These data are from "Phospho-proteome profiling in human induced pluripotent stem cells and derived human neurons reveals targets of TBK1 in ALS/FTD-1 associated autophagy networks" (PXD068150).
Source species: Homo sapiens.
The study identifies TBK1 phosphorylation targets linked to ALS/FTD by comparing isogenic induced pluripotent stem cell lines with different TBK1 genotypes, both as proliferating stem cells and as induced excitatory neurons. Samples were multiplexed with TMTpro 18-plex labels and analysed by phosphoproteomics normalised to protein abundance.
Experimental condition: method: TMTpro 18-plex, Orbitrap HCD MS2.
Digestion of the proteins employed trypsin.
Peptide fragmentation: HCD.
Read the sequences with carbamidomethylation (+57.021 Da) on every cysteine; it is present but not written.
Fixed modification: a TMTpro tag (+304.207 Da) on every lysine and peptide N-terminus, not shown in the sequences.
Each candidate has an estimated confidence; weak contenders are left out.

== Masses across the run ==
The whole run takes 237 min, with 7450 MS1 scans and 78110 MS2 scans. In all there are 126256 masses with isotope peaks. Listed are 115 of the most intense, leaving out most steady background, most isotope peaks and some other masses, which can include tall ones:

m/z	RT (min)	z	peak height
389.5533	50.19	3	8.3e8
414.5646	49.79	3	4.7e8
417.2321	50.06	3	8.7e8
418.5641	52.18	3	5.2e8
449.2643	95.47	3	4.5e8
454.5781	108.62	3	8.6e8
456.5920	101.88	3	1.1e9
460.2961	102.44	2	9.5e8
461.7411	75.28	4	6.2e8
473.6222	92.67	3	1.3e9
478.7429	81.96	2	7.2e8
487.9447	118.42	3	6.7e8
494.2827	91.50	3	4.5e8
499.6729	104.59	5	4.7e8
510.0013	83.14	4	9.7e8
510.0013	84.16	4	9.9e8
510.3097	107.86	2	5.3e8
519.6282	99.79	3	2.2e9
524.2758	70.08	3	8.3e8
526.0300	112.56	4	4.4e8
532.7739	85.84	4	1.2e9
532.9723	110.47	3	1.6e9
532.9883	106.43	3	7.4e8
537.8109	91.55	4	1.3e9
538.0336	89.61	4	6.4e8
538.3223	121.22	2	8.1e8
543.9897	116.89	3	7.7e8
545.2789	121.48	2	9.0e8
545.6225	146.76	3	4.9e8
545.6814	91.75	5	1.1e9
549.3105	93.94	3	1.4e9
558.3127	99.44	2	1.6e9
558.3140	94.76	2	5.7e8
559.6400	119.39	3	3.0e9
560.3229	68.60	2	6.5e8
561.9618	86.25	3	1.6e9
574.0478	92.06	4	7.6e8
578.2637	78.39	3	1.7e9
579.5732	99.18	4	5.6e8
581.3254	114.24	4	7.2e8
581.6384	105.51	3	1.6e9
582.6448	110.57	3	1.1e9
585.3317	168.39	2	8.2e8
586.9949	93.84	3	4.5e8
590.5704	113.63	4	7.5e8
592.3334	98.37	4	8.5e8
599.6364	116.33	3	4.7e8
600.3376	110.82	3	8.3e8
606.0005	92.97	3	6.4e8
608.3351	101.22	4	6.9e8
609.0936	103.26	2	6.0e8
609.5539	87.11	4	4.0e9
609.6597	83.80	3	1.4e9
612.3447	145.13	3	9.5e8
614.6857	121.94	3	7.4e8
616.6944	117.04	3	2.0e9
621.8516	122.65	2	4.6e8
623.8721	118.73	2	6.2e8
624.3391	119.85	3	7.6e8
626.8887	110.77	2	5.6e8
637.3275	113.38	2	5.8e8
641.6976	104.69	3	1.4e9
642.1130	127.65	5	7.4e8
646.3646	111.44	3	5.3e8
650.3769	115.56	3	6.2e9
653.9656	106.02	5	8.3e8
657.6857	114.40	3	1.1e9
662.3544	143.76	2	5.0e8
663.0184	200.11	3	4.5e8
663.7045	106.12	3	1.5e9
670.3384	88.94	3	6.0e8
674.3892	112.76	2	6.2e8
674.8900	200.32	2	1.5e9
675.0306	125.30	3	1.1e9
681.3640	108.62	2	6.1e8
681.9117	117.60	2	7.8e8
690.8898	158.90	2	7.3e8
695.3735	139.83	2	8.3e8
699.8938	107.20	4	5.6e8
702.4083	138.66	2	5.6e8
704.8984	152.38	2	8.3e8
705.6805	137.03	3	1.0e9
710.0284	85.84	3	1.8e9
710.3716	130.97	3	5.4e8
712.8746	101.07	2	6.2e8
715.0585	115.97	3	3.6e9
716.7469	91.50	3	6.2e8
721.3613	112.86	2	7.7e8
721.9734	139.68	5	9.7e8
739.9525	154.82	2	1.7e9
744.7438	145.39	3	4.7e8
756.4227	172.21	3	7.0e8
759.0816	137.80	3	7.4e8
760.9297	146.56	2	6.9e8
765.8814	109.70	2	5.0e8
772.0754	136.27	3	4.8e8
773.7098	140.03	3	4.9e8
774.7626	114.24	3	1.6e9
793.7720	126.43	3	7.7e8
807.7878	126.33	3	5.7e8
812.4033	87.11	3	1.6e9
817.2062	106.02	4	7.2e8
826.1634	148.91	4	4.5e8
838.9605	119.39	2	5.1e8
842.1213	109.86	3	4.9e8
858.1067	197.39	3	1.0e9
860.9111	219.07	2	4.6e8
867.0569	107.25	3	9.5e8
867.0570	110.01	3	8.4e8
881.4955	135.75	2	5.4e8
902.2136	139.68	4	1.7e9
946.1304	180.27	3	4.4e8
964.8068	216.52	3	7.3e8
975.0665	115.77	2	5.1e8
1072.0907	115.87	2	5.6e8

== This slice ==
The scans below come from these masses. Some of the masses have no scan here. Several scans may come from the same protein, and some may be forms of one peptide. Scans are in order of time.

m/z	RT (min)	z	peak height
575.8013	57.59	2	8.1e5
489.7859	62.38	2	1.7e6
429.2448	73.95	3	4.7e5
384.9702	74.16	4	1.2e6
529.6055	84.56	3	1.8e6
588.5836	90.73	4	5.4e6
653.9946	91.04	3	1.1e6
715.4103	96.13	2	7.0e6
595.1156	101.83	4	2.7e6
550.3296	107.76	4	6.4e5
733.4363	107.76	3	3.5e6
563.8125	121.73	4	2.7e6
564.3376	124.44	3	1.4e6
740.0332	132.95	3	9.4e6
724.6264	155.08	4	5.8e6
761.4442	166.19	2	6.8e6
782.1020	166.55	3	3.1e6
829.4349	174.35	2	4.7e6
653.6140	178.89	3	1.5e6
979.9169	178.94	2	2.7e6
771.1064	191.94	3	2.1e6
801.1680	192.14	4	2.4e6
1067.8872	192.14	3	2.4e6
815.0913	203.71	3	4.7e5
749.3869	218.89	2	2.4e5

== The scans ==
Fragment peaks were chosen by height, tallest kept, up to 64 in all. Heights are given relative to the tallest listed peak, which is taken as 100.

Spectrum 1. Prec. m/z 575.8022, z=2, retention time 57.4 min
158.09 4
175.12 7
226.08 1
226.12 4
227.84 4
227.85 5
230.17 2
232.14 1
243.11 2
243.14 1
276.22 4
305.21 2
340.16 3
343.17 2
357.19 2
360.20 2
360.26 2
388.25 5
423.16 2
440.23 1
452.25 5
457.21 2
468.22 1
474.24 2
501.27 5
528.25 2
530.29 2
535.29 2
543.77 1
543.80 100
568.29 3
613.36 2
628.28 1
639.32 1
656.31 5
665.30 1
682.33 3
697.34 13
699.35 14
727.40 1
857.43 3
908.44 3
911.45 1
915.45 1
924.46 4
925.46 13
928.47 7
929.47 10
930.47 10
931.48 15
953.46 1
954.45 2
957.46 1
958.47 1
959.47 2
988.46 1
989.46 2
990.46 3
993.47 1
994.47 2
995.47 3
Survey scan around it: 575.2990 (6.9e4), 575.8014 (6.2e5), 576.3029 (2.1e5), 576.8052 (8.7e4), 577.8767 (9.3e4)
Identified fragments:
- y1, 175.12
- y2, 232.14
- y3, 360.20
- y4, 474.24
- y6, 699.35
- b1, 452.25
- y1-NH3, 158.09
- y3-NH3, 343.17
- y4-NH3, 457.21
- y6-NH3, 682.33
- b3-CH4SO, 613.36
- b4-CH4SO, 727.40
- b6-H2O, 958.47
- precursor-CH4SO^2+, 543.80
- whole tag, 305.21
Peptide candidates:
1. M(ox)PQNQGR, 0.90

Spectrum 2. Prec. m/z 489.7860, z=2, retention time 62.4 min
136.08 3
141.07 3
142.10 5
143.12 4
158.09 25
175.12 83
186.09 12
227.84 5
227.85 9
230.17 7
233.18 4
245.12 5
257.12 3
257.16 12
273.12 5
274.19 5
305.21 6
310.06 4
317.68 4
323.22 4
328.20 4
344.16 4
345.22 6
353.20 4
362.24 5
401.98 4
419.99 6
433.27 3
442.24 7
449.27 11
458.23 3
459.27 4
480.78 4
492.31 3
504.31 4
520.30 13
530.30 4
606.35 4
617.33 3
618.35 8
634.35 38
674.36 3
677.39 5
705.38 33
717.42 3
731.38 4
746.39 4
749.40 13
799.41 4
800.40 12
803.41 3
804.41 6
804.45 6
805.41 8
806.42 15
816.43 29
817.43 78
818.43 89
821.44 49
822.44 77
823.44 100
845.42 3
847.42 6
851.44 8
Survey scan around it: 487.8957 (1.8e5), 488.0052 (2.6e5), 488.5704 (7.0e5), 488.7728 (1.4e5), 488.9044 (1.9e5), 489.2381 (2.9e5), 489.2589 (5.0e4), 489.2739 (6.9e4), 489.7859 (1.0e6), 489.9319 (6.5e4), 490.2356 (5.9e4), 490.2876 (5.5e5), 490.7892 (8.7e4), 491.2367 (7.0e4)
Identified fragments:
- y1, 175.12
- y2, 274.19
- y3, 345.22
- y4, 459.27
- y5, 530.30
- y6, 617.33
- b1, 362.24
- b2, 449.27
- b3, 520.30
- b4, 634.35
- b5, 705.38
- b6, 804.45
- y1-NH3, 158.09
- y2-NH3, 257.16
- y3-NH3, 328.20
- y4-NH3, 442.24
- a3, 492.31
- a4, 606.35
- a5, 677.39
- precursor-H2O^2+, 480.78
- ANA internal, 257.12
- SAN internal, 273.12
- SANA internal, 344.16
- whole tag, 305.21
Peptide candidates:
1. GSANAVR, 0.99

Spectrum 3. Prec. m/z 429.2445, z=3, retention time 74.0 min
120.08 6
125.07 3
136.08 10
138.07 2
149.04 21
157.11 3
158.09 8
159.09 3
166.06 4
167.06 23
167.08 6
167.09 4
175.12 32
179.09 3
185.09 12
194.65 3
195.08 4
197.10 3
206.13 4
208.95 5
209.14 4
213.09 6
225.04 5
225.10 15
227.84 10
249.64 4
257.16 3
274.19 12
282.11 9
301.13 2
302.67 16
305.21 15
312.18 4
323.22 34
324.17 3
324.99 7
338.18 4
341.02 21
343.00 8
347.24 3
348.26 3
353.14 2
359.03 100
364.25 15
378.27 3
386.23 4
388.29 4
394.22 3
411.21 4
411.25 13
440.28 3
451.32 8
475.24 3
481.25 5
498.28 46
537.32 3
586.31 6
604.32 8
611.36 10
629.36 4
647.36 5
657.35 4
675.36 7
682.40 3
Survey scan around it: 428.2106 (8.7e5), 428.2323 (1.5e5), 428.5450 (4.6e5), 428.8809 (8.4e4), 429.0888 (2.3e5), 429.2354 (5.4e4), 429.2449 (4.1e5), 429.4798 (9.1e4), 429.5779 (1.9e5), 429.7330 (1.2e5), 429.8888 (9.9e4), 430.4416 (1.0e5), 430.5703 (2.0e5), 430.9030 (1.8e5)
Identified fragments:
- y1, 175.12
- y2, 274.19
- y5, 611.36
- y6, 682.40
- b3, 604.32
- b4, 675.36
- y1-H2O, 157.11
- y1-NH3, 158.09
- y2-NH3, 257.16
- b3-H2O, 586.31
- b4-H2O, 657.35
- a4, 647.36
- whole tag, 305.21
Peptide candidates:
1. DPSAVHTVR, 0.55
2. DPSAVTHVR, 0.45
These differ by one swap of neighbours.

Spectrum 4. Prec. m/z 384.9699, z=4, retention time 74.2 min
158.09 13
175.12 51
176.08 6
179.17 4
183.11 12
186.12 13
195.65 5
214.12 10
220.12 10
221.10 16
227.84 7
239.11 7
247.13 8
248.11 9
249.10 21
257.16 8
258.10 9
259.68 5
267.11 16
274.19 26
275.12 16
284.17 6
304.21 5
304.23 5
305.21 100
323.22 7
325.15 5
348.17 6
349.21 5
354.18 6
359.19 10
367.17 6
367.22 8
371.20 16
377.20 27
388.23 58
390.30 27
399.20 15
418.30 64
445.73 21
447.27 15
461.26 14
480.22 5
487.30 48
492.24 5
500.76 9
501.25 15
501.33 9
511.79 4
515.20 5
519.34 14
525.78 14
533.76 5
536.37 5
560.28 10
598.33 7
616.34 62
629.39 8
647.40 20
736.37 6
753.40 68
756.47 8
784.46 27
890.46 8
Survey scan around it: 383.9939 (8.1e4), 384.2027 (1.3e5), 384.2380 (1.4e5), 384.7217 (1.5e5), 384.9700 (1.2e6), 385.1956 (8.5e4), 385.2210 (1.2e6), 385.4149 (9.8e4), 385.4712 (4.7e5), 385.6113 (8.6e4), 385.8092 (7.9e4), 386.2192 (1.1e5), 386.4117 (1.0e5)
Identified fragments:
- y1, 175.12
- y2, 274.19
- y3, 388.23
- y4, 487.30
- y5, 616.34
- y6, 753.40
- y6^2+, 377.20
- y7, 890.46
- y7^2+, 445.73
- y9^2+, 560.28
- b1, 418.30
- b2, 519.34
- b3, 647.40
- b4, 784.46
- b5^2+, 461.26
- b6^2+, 525.78
- y1-NH3, 158.09
- y2-NH3, 257.16
- y3-NH3, 371.20
- y5-H2O, 598.33
- y6-NH3, 736.37
- y8-H2O^2+, 500.76
- y8-NH3^2+, 501.25
- b2-H2O, 501.33
- b3-H2O, 629.39
- a1, 390.30
- a4, 756.47
- VN-CO internal, 186.12
- VN internal, 214.12
- HE-CO internal, 239.11
- HH-CO internal, 247.13
- HE-H2O internal, 249.10
- HE internal, 267.11
- HH internal, 275.12
- TQH internal, 367.17
- HEVN internal, 480.22
- whole tag, 305.21
Peptide candidates:
1. LTQHHEVNVR, 0.99

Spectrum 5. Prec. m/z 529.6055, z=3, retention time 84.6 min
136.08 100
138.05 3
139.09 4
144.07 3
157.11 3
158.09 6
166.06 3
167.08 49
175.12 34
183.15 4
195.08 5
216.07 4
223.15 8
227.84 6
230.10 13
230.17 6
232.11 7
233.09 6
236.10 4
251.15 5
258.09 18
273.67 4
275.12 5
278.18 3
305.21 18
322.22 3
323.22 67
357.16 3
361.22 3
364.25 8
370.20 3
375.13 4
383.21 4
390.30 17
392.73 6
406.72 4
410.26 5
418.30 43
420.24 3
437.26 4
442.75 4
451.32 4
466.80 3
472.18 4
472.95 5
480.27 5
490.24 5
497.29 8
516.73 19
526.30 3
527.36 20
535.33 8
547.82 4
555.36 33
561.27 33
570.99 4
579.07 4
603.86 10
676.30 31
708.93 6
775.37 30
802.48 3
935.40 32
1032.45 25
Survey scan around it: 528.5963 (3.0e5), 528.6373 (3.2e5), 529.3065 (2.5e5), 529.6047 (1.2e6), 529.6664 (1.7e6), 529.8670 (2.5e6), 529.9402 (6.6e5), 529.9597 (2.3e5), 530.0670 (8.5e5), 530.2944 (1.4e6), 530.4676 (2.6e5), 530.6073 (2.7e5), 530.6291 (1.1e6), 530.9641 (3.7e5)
Identified fragments:
- y1, 175.12
- y4, 490.24
- y5, 561.27
- y6, 676.30
- y7, 775.37
- y8, 935.40
- y9, 1032.45
- y9^2+, 516.73
- b1, 418.30
- b2, 555.36
- b2^2+, 278.18
- b4^2+, 406.72
- y1-H2O, 157.11
- y1-NH3, 158.09
- a1, 390.30
- a2, 527.36
- PC-CO internal, 230.10
- PC internal, 258.09
- PCV internal, 357.16
- CVD internal, 375.13
- PCVD internal, 472.18
- whole tag, 305.21
Peptide candidates:
1. LHPCVDANNSR, 0.99

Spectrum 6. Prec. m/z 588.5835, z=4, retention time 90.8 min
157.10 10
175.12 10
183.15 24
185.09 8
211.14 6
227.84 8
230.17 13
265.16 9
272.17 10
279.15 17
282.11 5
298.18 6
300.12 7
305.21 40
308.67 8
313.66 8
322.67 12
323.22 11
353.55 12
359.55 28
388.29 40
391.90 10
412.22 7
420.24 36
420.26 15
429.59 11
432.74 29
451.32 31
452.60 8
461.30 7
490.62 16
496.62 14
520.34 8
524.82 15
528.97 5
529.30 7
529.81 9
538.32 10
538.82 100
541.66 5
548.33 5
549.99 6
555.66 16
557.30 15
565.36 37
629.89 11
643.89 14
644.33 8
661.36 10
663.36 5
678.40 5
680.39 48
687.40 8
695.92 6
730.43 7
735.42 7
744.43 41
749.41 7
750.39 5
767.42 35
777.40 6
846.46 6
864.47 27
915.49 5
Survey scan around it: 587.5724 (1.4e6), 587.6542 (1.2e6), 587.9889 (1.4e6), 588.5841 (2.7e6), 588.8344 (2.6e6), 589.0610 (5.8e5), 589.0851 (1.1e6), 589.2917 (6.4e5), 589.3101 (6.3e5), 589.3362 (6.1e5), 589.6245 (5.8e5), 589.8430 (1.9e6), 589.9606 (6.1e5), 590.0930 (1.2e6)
Identified fragments:
- y1, 451.32
- y2, 565.36
- y3, 680.39
- y4, 767.42
- y5, 864.47
- y5^2+, 432.74
- b1, 420.24
- b2, 557.30
- b2^2+, 279.15
- b3, 644.33
- b3^2+, 322.67
- b4^2+, 538.82
- b4^3+, 359.55
- b5^3+, 391.90
- b6^2+, 643.89
- b6^3+, 429.59
- b7^2+, 687.40
- b8^2+, 744.43
- b8^3+, 496.62
- b9^3+, 528.97
- y2-NH3, 548.33
- y3-NH3, 663.36
- y4-H2O, 749.41
- y4-NH3, 750.39
- y5-H2O, 846.46
- b3-H2O^2+, 313.66
- b4-H2O^2+, 529.81
- b7-H2O^2+, 678.40
- b8-H2O^2+, 735.42
- a2, 529.30
- PS-CO internal, 157.10
- PI-CO internal, 183.15
- PS internal, 185.09
- PI internal, 211.14
- PSD-H2O internal, 282.11
- PIS internal, 298.18
- PSD internal, 300.12
- PISN internal, 412.22
- SK internal, 520.34
- whole tag, 305.21
Peptide candidates:
1. DHSKPISNPSDNK, 0.99

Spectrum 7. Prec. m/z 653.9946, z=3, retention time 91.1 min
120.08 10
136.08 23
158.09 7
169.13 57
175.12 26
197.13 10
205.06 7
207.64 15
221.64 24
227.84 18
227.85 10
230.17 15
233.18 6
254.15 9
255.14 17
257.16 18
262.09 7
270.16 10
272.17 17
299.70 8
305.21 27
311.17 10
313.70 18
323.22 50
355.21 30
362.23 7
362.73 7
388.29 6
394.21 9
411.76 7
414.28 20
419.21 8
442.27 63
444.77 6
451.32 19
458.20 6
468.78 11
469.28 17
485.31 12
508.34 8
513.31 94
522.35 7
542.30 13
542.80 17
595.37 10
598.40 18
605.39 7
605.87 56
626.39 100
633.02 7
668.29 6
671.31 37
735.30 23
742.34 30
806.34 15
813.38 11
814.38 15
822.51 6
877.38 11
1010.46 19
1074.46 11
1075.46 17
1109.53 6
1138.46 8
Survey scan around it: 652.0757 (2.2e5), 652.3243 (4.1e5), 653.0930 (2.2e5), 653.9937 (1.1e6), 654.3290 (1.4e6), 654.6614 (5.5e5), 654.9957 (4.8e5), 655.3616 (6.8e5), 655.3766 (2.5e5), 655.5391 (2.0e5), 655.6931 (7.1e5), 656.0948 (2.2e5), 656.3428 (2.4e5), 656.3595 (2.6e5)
Identified fragments:
- y1, 175.12
- y2, 272.17
- y3, 419.21
- y7, 735.30
- y8, 806.34
- y9, 877.38
- y12, 1138.46
- b1, 442.27
- b1^2+, 221.64
- b2, 513.31
- b2^2+, 257.16
- b3, 626.39
- b3^2+, 313.70
- b4^2+, 362.23
- b5, 822.51
- b5^2+, 411.76
- b7^2+, 468.78
- b8^2+, 542.30
- y1-NH3, 158.09
- y2-NH3, 255.14
- y3-CH4SO, 355.21
- y7-CH4SO, 671.31
- y8-CH4SO, 742.34
- y9-CH4SO, 813.38
- y12-CH4SO, 1074.46
- a1, 414.28
- a2, 485.31
- a3, 598.40
- PV-CO internal, 169.13
- PV internal, 197.13
- GM(ox) internal, 205.06
- PVG internal, 254.15
- GGM(ox) internal, 262.09
- PVGG internal, 311.17
- PVGGM(ox) internal, 458.20
- whole tag, 305.21
- b8^2+ isotope, 542.80
Peptide candidates:
1. HALPVGGM(ox)AAGSGDM(ox)PR, 0.99

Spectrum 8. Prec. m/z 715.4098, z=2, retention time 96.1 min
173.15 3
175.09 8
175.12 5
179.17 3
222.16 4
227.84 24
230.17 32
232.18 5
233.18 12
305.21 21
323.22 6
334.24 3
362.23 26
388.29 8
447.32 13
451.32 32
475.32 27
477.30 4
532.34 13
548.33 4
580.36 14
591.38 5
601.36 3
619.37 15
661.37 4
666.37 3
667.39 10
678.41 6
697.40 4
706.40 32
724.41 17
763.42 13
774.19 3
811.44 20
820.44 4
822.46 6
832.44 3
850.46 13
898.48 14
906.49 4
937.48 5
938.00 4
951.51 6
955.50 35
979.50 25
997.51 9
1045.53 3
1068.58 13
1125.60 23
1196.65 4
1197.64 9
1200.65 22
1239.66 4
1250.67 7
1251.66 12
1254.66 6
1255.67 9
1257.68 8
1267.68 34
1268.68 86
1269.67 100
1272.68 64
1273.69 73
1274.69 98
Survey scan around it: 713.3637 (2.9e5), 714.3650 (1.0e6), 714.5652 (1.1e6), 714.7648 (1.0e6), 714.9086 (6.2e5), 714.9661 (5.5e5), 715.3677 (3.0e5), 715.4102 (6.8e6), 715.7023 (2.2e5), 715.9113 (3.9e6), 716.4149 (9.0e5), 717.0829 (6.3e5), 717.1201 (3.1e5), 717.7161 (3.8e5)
Identified fragments:
- y1, 451.32
- y2, 580.36
- y3, 667.39
- y4, 724.41
- y5, 811.44
- y6, 898.48
- y7, 955.50
- y8, 1068.58
- b1, 362.23
- b2, 475.32
- b3, 532.34
- b4, 619.37
- b5, 706.40
- b6, 763.42
- b7, 850.46
- b8, 979.50
- y7-H2O, 937.48
- b4-H2O, 601.36
- b7-H2O, 832.44
- a1, 334.24
- a2, 447.32
- a4, 591.38
- a5, 678.41
- a7, 822.46
- a8, 951.51
- whole tag, 305.21
Peptide candidates:
1. GLGSSGSEK, 0.99

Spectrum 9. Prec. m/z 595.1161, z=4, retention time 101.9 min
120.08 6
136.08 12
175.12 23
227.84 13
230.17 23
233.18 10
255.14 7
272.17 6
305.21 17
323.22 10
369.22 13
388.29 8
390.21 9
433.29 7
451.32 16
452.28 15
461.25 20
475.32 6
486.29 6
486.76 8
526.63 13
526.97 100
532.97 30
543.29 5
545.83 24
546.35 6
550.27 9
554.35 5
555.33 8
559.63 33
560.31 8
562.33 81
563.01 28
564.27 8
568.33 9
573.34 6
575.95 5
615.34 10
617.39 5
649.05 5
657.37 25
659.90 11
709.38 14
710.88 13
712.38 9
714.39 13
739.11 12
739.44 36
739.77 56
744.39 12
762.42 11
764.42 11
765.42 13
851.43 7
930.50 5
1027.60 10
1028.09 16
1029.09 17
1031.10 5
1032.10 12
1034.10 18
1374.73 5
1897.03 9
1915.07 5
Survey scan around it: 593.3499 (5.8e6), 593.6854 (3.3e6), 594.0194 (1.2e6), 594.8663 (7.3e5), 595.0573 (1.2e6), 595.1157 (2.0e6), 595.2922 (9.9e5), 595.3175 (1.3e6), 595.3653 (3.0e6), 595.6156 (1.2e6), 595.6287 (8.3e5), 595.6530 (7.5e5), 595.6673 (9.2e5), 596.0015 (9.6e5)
Identified fragments:
- y1, 451.32
- b2^2+, 433.29
- b4^2+, 554.35
- whole tag, 305.21
Peptide candidates:
1. KQLEEEEKK, 0.90

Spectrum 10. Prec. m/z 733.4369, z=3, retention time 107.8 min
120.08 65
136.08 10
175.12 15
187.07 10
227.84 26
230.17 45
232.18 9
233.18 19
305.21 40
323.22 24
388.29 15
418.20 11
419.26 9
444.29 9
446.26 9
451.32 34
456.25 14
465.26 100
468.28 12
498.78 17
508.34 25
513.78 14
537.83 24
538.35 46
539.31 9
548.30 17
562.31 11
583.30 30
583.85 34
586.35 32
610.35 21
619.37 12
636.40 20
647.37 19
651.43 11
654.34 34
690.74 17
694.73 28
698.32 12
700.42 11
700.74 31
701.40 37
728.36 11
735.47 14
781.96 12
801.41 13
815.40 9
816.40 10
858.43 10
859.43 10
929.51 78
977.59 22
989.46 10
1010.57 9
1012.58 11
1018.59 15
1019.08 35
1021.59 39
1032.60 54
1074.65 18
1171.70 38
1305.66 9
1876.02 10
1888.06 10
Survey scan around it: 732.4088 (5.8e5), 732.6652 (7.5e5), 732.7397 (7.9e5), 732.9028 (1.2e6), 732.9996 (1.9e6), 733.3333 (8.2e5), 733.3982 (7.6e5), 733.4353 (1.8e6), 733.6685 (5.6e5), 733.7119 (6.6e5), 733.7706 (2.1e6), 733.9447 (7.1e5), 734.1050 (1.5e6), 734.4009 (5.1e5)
Identified fragments:
- y1, 451.32
- y2, 508.34
- y3, 636.40
- y4, 735.47
- y6^2+, 468.28
- y7, 1032.60
- b1, 419.26
- b2, 548.30
- b3, 647.37
- b5^2+, 583.85
- b9^2+, 781.96
- a3, 619.37
- whole tag, 305.21
Peptide candidates:
1. NEVSKPAEVQGK, 0.99

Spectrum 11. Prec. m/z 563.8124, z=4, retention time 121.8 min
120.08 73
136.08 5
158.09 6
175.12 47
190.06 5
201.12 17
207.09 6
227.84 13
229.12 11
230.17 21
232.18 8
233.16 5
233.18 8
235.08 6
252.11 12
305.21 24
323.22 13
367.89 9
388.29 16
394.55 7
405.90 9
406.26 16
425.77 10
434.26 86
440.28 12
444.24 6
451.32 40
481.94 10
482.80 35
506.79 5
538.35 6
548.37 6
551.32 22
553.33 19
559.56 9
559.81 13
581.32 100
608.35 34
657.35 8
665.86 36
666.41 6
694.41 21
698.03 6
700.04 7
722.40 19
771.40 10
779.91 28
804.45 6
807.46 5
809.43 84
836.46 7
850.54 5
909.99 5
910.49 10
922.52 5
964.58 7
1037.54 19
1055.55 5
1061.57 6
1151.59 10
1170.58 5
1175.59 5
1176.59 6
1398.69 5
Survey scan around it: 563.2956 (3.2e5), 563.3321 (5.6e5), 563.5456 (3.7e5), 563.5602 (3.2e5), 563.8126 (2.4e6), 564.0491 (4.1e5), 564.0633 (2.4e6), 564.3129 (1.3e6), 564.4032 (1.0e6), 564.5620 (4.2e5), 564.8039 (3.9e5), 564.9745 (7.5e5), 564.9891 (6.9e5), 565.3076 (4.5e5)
Identified fragments:
- y1, 175.12
- y5, 850.54
- y5^2+, 425.77
- y6, 964.58
- y6^2+, 482.80
- y7^2+, 551.32
- y7^3+, 367.89
- y8^2+, 608.35
- y8^3+, 405.90
- y9^2+, 665.86
- y9^3+, 444.24
- y10^2+, 722.40
- y10^3+, 481.94
- y11^2+, 779.91
- y12^2+, 836.46
- y13^2+, 909.99
- b1, 434.26
- b2, 581.32
- b3, 694.41
- b4, 809.43
- b5, 922.52
- b6, 1037.54
- b7, 1151.59
- y1-NH3, 158.09
- y9-NH3^2+, 657.35
- y11-NH3^2+, 771.40
- a1, 406.26
- a2, 553.33
- a3, 666.41
- precursor-NH3^4+, 559.56
- LD-CO internal, 201.12
- LD internal, 229.12
- NH internal, 252.11
- Imm-F, 120.08
- whole tag, 305.21
- precursor-NH3^4+ isotope, 559.81
- y13^2+ isotope, 910.49
Peptide candidates:
1. EFLDLDNHNAATKR, 0.99

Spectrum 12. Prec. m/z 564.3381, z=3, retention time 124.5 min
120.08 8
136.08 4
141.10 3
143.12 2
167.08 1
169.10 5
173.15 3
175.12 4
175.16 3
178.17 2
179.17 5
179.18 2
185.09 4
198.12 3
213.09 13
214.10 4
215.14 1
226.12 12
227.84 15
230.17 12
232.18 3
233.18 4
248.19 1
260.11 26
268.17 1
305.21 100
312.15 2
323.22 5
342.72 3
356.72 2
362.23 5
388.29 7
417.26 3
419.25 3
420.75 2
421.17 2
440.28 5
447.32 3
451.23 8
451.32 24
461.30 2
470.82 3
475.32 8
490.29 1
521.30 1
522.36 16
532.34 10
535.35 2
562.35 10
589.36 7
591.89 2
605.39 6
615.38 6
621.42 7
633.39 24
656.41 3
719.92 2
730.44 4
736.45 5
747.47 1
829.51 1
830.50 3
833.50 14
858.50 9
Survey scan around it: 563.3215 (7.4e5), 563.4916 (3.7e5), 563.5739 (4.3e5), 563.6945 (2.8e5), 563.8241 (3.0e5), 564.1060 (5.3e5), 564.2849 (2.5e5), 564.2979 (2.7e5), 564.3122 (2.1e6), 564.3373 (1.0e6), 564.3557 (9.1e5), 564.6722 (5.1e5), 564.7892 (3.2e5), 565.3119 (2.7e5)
Identified fragments:
- y1, 451.32
- y2, 522.36
- y3, 621.42
- y4, 736.45
- y5, 833.50
- y5^2+, 417.26
- b1, 362.23
- b2, 475.32
- b3, 532.34
- b4, 633.39
- b5, 730.44
- b6, 858.50
- y7-NH3^2+, 521.30
- b4-H2O, 615.38
- a2, 447.32
- a4, 605.39
- a6, 830.50
- PDV internal, 312.15
- whole tag, 305.21
Peptide candidates:
1. GIGTPQPDVAK, 0.99

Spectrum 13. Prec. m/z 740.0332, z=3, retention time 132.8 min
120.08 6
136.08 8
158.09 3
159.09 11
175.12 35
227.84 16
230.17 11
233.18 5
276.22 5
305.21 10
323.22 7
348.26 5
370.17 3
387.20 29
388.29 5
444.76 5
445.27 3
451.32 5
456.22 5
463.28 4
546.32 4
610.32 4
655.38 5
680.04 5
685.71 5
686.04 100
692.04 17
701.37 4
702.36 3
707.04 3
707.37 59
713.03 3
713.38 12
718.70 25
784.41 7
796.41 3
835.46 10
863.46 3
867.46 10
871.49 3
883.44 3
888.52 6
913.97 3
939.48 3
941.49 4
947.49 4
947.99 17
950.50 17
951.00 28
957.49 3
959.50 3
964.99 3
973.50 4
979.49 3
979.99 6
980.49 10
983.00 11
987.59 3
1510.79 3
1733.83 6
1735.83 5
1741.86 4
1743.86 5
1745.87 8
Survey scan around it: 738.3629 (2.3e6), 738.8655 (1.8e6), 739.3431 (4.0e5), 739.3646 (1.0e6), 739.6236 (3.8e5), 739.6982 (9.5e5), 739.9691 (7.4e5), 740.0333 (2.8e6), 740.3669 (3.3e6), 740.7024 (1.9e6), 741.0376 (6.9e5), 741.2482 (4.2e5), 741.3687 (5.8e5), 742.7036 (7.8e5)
Identified fragments:
- y1, 175.12
- y3, 387.20
- b2, 463.28
- b3, 610.32
- y1-NH3, 158.09
- y3-NH3, 370.17
- y4-H3PO4, 456.22
- y5-H3PO4, 888.52
- y5-H3PO4^2+, 444.76
- y6-H3PO4, 987.59
- y10-H3PO4, 1510.79
- b2-H2O, 445.27
- b3-CH4SO, 546.32
- b5-CH4SO, 796.41
- b6-CH4SO, 883.44
- b10-H3PO4^2+, 867.46
- b12-H3PO4^2+, 973.50
- precursor-H3PO4^3+, 707.37
- precursor-CH4SO^3+, 718.70
- Imm-Y, 136.08
- Imm-W, 159.09
- whole tag, 305.21
Peptide candidates:
1. GTM(ox)YSSWVKS(ph)PDR, 0.99

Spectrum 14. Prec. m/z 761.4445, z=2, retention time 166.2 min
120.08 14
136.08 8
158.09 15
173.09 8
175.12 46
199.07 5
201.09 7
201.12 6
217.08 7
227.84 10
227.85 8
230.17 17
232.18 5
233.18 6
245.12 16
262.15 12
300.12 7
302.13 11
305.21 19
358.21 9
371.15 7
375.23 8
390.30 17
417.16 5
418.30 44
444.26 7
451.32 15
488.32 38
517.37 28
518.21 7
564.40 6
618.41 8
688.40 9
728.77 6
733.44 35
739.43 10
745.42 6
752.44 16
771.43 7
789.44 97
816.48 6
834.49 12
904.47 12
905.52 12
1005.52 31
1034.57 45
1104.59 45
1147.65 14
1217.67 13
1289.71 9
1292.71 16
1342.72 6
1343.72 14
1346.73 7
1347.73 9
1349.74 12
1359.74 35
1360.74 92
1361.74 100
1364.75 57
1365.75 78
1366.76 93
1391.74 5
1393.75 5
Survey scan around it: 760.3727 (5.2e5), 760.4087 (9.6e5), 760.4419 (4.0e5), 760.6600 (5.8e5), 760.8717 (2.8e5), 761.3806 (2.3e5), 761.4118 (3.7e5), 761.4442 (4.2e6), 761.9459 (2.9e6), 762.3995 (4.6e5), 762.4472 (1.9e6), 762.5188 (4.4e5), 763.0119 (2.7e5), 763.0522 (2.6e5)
Identified fragments:
- y1, 175.12
- y2, 262.15
- y3, 375.23
- y4, 488.32
- y6, 688.40
- y7, 789.44
- y8, 904.47
- y9, 1005.52
- y10, 1104.59
- b1, 418.30
- b2, 517.37
- b3, 618.41
- b4, 733.44
- b5, 834.49
- b6, 905.52
- b7, 1034.57
- b8, 1147.65
- y1-NH3, 158.09
- y2-NH3, 245.12
- y3-NH3, 358.21
- y7-H2O, 771.43
- b5-H2O, 816.48
- a1, 390.30
- precursor-H2O^2+, 752.44
- TA internal, 173.09
- TD-H2O internal, 199.07
- AE internal, 201.09
- VT internal, 201.12
- TD internal, 217.08
- TAE internal, 302.13
- DTAE internal, 417.16
- whole tag, 305.21
Peptide candidates:
1. LVTDTAEILSR, 0.99

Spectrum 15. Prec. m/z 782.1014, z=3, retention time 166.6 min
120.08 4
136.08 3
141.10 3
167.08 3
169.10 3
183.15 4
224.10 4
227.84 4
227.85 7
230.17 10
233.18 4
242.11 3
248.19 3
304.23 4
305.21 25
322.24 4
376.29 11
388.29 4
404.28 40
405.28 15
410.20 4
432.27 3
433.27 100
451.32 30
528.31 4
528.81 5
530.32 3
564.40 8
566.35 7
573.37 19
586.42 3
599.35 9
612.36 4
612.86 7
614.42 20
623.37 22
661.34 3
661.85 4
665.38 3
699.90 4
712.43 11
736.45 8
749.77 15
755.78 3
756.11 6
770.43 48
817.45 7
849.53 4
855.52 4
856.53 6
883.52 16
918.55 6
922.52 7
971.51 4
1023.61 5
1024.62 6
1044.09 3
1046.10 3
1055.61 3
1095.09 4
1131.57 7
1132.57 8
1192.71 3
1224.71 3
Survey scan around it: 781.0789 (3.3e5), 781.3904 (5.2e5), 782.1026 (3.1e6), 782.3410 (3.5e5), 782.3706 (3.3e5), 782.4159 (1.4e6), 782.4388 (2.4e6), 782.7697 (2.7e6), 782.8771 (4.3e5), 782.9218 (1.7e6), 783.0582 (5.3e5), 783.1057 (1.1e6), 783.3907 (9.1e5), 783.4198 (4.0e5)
Identified fragments:
- y1, 451.32
- y2, 564.40
- y4, 736.45
- y5, 849.53
- y9^2+, 661.34
- b1, 404.28
- b3, 614.42
- b6, 855.52
- b8, 1023.61
- y6-H3PO4, 918.55
- y7-H3PO4, 1055.61
- y7-H3PO4^2+, 528.31
- y9-H3PO4^2+, 612.36
- a1, 376.29
- a3, 586.42
- PSG-H2O internal, 224.10
- PSG internal, 242.11
- PSGPA internal, 410.20
- whole tag, 305.21
- y9^2+ isotope, 661.85
- b8 isotope, 1024.62
Peptide candidates:
1. VPLPSGPAPAHS(ph)LGDLK, 0.99

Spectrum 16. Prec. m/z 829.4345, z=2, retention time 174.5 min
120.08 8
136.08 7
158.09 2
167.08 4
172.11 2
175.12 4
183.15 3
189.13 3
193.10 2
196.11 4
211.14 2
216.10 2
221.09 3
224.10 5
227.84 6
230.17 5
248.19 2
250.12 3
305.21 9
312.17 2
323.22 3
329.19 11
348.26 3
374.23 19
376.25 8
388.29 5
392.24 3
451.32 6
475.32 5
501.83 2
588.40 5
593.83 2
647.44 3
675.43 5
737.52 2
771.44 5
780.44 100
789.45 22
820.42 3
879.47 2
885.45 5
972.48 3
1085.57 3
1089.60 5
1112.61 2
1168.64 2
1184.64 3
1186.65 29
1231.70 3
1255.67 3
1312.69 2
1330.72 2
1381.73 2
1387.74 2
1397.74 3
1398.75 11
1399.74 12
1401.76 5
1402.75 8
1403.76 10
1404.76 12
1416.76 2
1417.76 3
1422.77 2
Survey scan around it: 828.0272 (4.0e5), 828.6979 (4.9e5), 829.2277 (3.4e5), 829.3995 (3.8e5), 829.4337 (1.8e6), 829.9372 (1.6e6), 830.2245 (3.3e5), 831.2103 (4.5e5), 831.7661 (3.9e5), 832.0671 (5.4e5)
Identified fragments:
- y1, 175.12
- y3, 329.19
- b1, 376.25
- b2, 475.32
- b3, 588.40
- b4, 675.43
- y1-NH3, 158.09
- y3-NH3, 312.17
- y9-H3PO4, 885.45
- y10-H3PO4, 972.48
- y11-H3PO4, 1085.57
- y12-H3PO4, 1184.64
- b10-H3PO4, 1231.70
- a1, 348.26
- a4, 647.44
- precursor-H3PO4^2+, 780.44
- precursor-H2O^2+, 820.42
- Imm-F, 120.08
- whole tag, 305.21
Peptide candidates:
1. AVLSPGSVFS(ph)PGR, 0.75
2. AVLSPGS(ph)VFSPGR, 0.25
Localization is not certain.

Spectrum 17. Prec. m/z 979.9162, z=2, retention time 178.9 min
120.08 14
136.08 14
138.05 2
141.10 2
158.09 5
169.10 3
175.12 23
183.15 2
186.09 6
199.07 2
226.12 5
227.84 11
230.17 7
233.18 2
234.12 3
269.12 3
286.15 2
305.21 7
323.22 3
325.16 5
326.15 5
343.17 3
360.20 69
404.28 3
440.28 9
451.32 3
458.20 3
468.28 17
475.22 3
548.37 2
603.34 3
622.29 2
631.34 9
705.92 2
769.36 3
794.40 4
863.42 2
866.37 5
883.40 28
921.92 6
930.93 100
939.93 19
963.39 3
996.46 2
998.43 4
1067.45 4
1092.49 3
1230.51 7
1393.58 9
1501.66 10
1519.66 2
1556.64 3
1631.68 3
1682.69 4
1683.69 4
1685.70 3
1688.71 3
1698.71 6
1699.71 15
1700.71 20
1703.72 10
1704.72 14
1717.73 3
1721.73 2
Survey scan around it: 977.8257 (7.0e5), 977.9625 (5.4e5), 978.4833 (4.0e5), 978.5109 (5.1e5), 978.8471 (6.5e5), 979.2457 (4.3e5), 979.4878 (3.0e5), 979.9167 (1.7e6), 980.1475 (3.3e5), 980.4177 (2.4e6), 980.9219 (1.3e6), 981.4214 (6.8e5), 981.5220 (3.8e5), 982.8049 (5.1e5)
Identified fragments:
- y1, 175.12
- y3, 360.20
- y4, 475.22
- y5, 622.29
- y6, 769.36
- y7, 883.40
- y8, 998.43
- b1, 468.28
- b2, 631.34
- b3, 794.40
- y1-NH3, 158.09
- y2-NH3, 286.15
- y3-NH3, 343.17
- y4-NH3, 458.20
- y7-NH3, 866.37
- y9-H3PO4, 1067.45
- y10-H3PO4, 1230.51
- y11-H3PO4, 1393.58
- b4-H3PO4, 863.42
- b6-H3PO4, 1092.49
- b9-H3PO4, 1501.66
- a1, 440.28
- a2, 603.34
- precursor-H3PO4^2+, 930.93
- GQ internal, 186.09
- Imm-F, 120.08
- Imm-Y, 136.08
- whole tag, 305.21
Peptide candidates:
1. YYYS(ph)DNFFDGQR, 0.99

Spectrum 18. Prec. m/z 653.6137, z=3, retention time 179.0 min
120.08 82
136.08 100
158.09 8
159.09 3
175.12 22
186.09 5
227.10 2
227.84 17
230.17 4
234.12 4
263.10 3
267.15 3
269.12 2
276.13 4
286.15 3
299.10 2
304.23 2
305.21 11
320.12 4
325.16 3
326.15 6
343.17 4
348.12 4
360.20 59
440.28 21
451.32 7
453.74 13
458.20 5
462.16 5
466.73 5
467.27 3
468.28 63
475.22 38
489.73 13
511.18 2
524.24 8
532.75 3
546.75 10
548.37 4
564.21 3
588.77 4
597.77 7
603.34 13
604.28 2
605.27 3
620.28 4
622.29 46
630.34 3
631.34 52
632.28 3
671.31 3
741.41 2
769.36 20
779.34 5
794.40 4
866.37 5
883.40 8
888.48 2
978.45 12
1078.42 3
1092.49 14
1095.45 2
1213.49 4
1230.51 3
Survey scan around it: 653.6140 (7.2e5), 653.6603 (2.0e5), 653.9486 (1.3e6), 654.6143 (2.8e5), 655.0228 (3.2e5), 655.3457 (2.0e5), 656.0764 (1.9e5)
Same neutral mass as scan 17, at another charge and at about the same time. Recurring here: scan 17's b2, b3, y1, y3, y4, y5, y6 and y7.
Identified fragments:
- y1, 175.12
- y3, 360.20
- y4, 475.22
- y5, 622.29
- y6, 769.36
- y7, 883.40
- b1, 468.28
- b2, 631.34
- b3, 794.40
- y1-NH3, 158.09
- y2-NH3, 286.15
- y3-NH3, 343.17
- y4-NH3, 458.20
- y5-H2O, 604.28
- y5-NH3, 605.27
- y7-NH3, 866.37
- y10-H3PO4, 1230.51
- b5-H3PO4, 978.45
- b6-H3PO4, 1092.49
- a1, 440.28
- a2, 603.34
- GQ internal, 186.09
- FD internal, 263.10
- FDG internal, 320.12
- Imm-F, 120.08
- Imm-Y, 136.08
- whole tag, 305.21
Peptide candidates:
1. YYYS(ph)DNFFDGQR, 0.99

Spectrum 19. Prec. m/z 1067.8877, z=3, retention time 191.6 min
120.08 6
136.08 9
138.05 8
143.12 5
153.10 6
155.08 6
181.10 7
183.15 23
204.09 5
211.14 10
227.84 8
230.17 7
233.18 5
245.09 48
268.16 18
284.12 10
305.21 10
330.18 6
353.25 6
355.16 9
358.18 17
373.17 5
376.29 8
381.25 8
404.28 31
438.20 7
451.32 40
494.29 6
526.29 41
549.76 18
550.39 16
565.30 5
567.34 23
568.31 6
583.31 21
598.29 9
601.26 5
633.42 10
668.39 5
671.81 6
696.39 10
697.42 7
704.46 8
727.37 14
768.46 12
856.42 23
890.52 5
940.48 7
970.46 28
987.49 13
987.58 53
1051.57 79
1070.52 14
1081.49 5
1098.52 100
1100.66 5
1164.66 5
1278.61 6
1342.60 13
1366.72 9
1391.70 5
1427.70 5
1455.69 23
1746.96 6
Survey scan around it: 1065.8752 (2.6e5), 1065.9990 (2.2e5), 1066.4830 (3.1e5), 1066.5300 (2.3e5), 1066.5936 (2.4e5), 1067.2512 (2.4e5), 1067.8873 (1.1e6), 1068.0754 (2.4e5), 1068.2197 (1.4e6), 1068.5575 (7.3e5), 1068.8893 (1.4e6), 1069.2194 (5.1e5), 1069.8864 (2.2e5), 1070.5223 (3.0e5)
Identified fragments:
- y1, 451.32
- y2, 550.39
- y3, 697.42
- y4, 768.46
- y7, 1051.57
- y7^2+, 526.29
- y8, 1164.66
- y10, 1366.72
- y14, 1746.96
- b1, 404.28
- b2, 567.34
- b3, 727.37
- b4, 856.42
- b5, 970.46
- b6, 1098.52
- b8, 1342.60
- b9, 1455.69
- y3-CH4SO, 633.42
- y4-CH4SO, 704.46
- y6-CH4SO, 890.52
- y7-CH4SO, 987.58
- y7-CH4SO^2+, 494.29
- y8-CH4SO, 1100.66
- b6-NH3, 1081.49
- b8-CH4SO, 1278.61
- b9-CH4SO, 1391.70
- a1, 376.29
- a6, 1070.52
- a9, 1427.70
- PG internal, 155.08
- LP-CO internal, 183.15
- LP internal, 211.14
- PM(ox) internal, 245.09
- PIG internal, 268.16
- PGE internal, 284.12
- PGEA internal, 355.16
- PM(ox)L internal, 358.18
- GLSD internal, 373.17
- LPIG internal, 381.25
- PM(ox)LPI internal, 568.31
- PIGLSD internal, 583.31
- PGEAM(ox)V internal, 601.26
- Imm-Y, 136.08
- whole tag, 305.21
Peptide candidates:
1. VYCENQPM(ox)LPIGLSDIPGEAM(ox)VK, 0.99

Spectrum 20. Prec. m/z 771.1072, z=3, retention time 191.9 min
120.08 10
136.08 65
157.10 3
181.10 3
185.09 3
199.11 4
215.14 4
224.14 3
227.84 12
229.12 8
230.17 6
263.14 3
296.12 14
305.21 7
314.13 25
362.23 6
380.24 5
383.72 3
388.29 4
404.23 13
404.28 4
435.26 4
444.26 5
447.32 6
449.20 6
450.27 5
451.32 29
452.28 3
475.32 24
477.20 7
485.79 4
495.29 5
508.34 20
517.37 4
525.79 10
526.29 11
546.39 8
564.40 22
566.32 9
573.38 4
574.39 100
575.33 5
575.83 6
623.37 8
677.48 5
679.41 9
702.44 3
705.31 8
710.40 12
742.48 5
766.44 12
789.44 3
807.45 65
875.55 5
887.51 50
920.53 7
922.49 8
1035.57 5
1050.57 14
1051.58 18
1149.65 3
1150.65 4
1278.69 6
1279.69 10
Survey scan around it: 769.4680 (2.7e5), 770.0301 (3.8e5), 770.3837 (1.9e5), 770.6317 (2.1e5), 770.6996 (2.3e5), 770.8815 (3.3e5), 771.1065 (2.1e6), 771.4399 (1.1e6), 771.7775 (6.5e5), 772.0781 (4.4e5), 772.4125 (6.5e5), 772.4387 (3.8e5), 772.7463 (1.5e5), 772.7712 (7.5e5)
Identified fragments:
- y1, 451.32
- y2, 508.34
- y3, 623.37
- y4, 710.40
- y5, 807.45
- y5^2+, 404.23
- y6, 920.53
- b1, 362.23
- b2, 475.32
- b3, 574.39
- b6, 887.51
- b7, 1050.57
- b8, 1149.65
- b9, 1278.69
- y5-H2O, 789.44
- a2, 447.32
- a3, 546.39
- PS-CO internal, 157.10
- PT-H2O internal, 181.10
- PS internal, 185.09
- PT internal, 199.11
- VE internal, 229.12
- YV internal, 263.14
- PTD-H2O internal, 296.12
- PTD internal, 314.13
- PTDY internal, 477.20
- PTDYVE internal, 705.31
- Imm-Y, 136.08
- whole tag, 305.21
- b7 isotope, 1051.58
Peptide candidates:
1. GLVPTDYVEILPSDGK, 0.99

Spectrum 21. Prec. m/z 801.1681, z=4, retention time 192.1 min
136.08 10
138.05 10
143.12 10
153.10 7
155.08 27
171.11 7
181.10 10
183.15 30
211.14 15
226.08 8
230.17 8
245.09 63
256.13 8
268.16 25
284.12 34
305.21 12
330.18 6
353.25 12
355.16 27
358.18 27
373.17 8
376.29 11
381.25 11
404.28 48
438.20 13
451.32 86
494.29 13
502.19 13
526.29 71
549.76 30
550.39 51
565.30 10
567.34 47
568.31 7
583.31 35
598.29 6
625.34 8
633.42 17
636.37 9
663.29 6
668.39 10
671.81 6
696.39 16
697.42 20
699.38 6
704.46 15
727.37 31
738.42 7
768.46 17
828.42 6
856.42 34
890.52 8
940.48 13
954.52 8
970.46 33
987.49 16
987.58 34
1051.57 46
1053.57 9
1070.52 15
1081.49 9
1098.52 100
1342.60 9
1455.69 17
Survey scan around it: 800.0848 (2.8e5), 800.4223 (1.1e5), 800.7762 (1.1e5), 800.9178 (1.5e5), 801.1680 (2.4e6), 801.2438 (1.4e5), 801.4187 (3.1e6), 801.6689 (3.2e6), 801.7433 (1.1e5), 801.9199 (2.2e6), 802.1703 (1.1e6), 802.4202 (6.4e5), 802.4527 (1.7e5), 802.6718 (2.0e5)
The same neutral mass as scan 19, in a different charge state. The peaks in common include that scan's b8, b9, y1, y2, y3, y4, y7 and y7^2+.
Identified fragments:
- y1, 451.32
- y2, 550.39
- y3, 697.42
- y4, 768.46
- y6, 954.52
- y7, 1051.57
- y7^2+, 526.29
- b1, 404.28
- b2, 567.34
- b3, 727.37
- b4, 856.42
- b5, 970.46
- b6, 1098.52
- b8, 1342.60
- b9, 1455.69
- y3-CH4SO, 633.42
- y4-CH4SO, 704.46
- y6-CH4SO, 890.52
- y7-CH4SO, 987.58
- y7-CH4SO^2+, 494.29
- b6-NH3, 1081.49
- a1, 376.29
- a3, 699.38
- a4, 828.42
- a6, 1070.52
- IG-CO internal, 143.12
- PG internal, 155.08
- IG internal, 171.11
- LP-CO internal, 183.15
- LP internal, 211.14
- PM(ox) internal, 245.09
- PIG internal, 268.16
- PGE internal, 284.12
- PGEA internal, 355.16
- PM(ox)L internal, 358.18
- GLSD internal, 373.17
- LPIG internal, 381.25
- PGEAM(ox) internal, 502.19
- PM(ox)LPI internal, 568.31
- PIGLSD internal, 583.31
- PM(ox)LPIG internal, 625.34
- Imm-Y, 136.08
- whole tag, 305.21
Peptide candidates:
1. VYCENQPM(ox)LPIGLSDIPGEAM(ox)VK, 0.99

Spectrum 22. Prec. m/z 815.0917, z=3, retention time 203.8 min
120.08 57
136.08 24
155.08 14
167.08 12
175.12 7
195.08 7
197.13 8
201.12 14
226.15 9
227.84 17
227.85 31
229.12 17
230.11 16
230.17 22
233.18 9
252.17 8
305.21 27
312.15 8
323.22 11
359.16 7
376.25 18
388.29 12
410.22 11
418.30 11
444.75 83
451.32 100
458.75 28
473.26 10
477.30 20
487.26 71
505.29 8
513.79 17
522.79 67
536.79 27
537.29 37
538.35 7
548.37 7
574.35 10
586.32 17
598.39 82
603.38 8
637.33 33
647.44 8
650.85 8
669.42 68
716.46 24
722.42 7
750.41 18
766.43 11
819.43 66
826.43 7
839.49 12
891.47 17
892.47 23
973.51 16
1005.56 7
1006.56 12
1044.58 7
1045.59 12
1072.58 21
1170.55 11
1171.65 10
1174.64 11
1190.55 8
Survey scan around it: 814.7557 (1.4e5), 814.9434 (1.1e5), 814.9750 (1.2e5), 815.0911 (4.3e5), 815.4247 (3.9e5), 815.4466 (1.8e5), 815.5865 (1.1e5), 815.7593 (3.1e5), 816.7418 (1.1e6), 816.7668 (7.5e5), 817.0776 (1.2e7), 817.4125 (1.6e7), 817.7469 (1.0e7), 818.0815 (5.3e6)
Identified fragments:
- y1, 451.32
- y2, 598.39
- y3, 669.42
- y6, 1045.59
- y7, 1174.64
- b1, 376.25
- b2, 477.30
- b3, 637.33
- b4, 750.41
- b8, 1170.55
- b5-H3PO4, 819.43
- b7-H3PO4, 973.51
- b8-H3PO4, 1072.58
- b9-H3PO4, 1171.65
- a4, 722.42
- ETQ internal, 359.16
- Imm-F, 120.08
- whole tag, 305.21
Peptide candidates:
1. ATCIS(ph)PGVVETQFAFK, 0.99

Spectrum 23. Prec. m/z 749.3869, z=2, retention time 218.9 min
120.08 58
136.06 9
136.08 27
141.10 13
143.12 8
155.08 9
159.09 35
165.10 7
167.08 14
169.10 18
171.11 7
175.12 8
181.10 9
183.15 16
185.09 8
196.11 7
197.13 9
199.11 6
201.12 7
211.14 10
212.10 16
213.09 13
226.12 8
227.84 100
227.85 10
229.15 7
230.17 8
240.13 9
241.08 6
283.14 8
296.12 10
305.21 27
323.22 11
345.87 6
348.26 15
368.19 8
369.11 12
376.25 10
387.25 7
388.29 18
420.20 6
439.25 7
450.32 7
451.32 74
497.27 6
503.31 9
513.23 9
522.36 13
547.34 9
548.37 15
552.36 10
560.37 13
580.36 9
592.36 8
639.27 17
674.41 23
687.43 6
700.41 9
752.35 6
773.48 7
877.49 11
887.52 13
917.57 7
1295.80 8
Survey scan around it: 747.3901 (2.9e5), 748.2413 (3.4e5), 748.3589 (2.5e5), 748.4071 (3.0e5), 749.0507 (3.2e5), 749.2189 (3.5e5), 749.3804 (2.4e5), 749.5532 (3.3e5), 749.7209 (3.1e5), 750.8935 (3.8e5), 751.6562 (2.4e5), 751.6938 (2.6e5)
Identified fragments: -
Peptide candidates: no confident match

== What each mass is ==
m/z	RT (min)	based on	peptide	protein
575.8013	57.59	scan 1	M(ox)PQNQGR	SAV1
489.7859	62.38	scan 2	GSANAVR	TIMM17B
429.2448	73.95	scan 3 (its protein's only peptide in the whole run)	DPSAVHTVR (uncertain)	INVS, if the peptide is right (rests on one peptide)
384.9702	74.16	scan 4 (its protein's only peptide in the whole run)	LTQHHEVNVR	H1-6 (rests on one peptide)
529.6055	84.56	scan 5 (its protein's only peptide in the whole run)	LHPCVDANNSR	TTC3 (rests on one peptide)
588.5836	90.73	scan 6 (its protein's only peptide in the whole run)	DHSKPISNPSDNK	TGOLN2 (rests on one peptide)
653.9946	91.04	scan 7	HALPVGGM(ox)AAGSGDM(ox)PR	TCP11L1
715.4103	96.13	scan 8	GLGSSGSEK	CECR2
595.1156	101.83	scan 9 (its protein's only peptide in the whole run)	KQLEEEEKK	MPHOSPH6 (rests on one peptide)
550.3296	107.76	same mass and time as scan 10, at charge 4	NEVSKPAEVQGK	SAV1
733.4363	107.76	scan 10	NEVSKPAEVQGK	SAV1
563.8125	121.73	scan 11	EFLDLDNHNAATKR	CECR2
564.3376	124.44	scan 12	GIGTPQPDVAK	ZHX2
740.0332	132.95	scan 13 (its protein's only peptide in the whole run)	GTM(ox)YSSWVKS(ph)PDR	KMT2E (rests on one peptide)
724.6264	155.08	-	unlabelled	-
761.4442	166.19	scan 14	LVTDTAEILSR	ZHX2
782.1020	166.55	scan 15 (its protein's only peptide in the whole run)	VPLPSGPAPAHS(ph)LGDLK	ENTREP3 (rests on one peptide)
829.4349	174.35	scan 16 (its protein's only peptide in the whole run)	AVLSPGSVFS(ph)PGR (site uncertain)	ITPKB (rests on one peptide)
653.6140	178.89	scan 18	YYYS(ph)DNFFDGQR	SAV1
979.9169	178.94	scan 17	YYYS(ph)DNFFDGQR	SAV1
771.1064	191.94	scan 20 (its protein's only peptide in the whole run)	GLVPTDYVEILPSDGK	SNX9 (rests on one peptide)
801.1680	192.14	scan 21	VYCENQPM(ox)LPIGLSDIPGEAM(ox)VK	CSNK2B
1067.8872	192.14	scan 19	VYCENQPM(ox)LPIGLSDIPGEAM(ox)VK	CSNK2B
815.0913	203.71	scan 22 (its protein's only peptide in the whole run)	ATCIS(ph)PGVVETQFAFK	DHRS11 (rests on one peptide)
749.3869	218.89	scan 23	unlabelled	-

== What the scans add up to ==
- Scans 1, 10, 17 and 18: 3 peptides of Protein salvador homolog 1 (SAV1, Q9H4B6). These scans cover residues 9-20, 133-144 and 169-175 of its 383 residues.
- Scans 8 and 11: 2 peptides of Chromatin remodeling regulator CECR2 (CECR2, Q9BXF3). These scans cover residues 1090-1098 and 1315-1328 of its 1484 residues.
- Scans 12 and 14: 2 peptides of Zinc fingers and homeoboxes protein 2 (ZHX2, Q9Y6X8). These scans cover residues 34-44 and 218-228 of its 837 residues.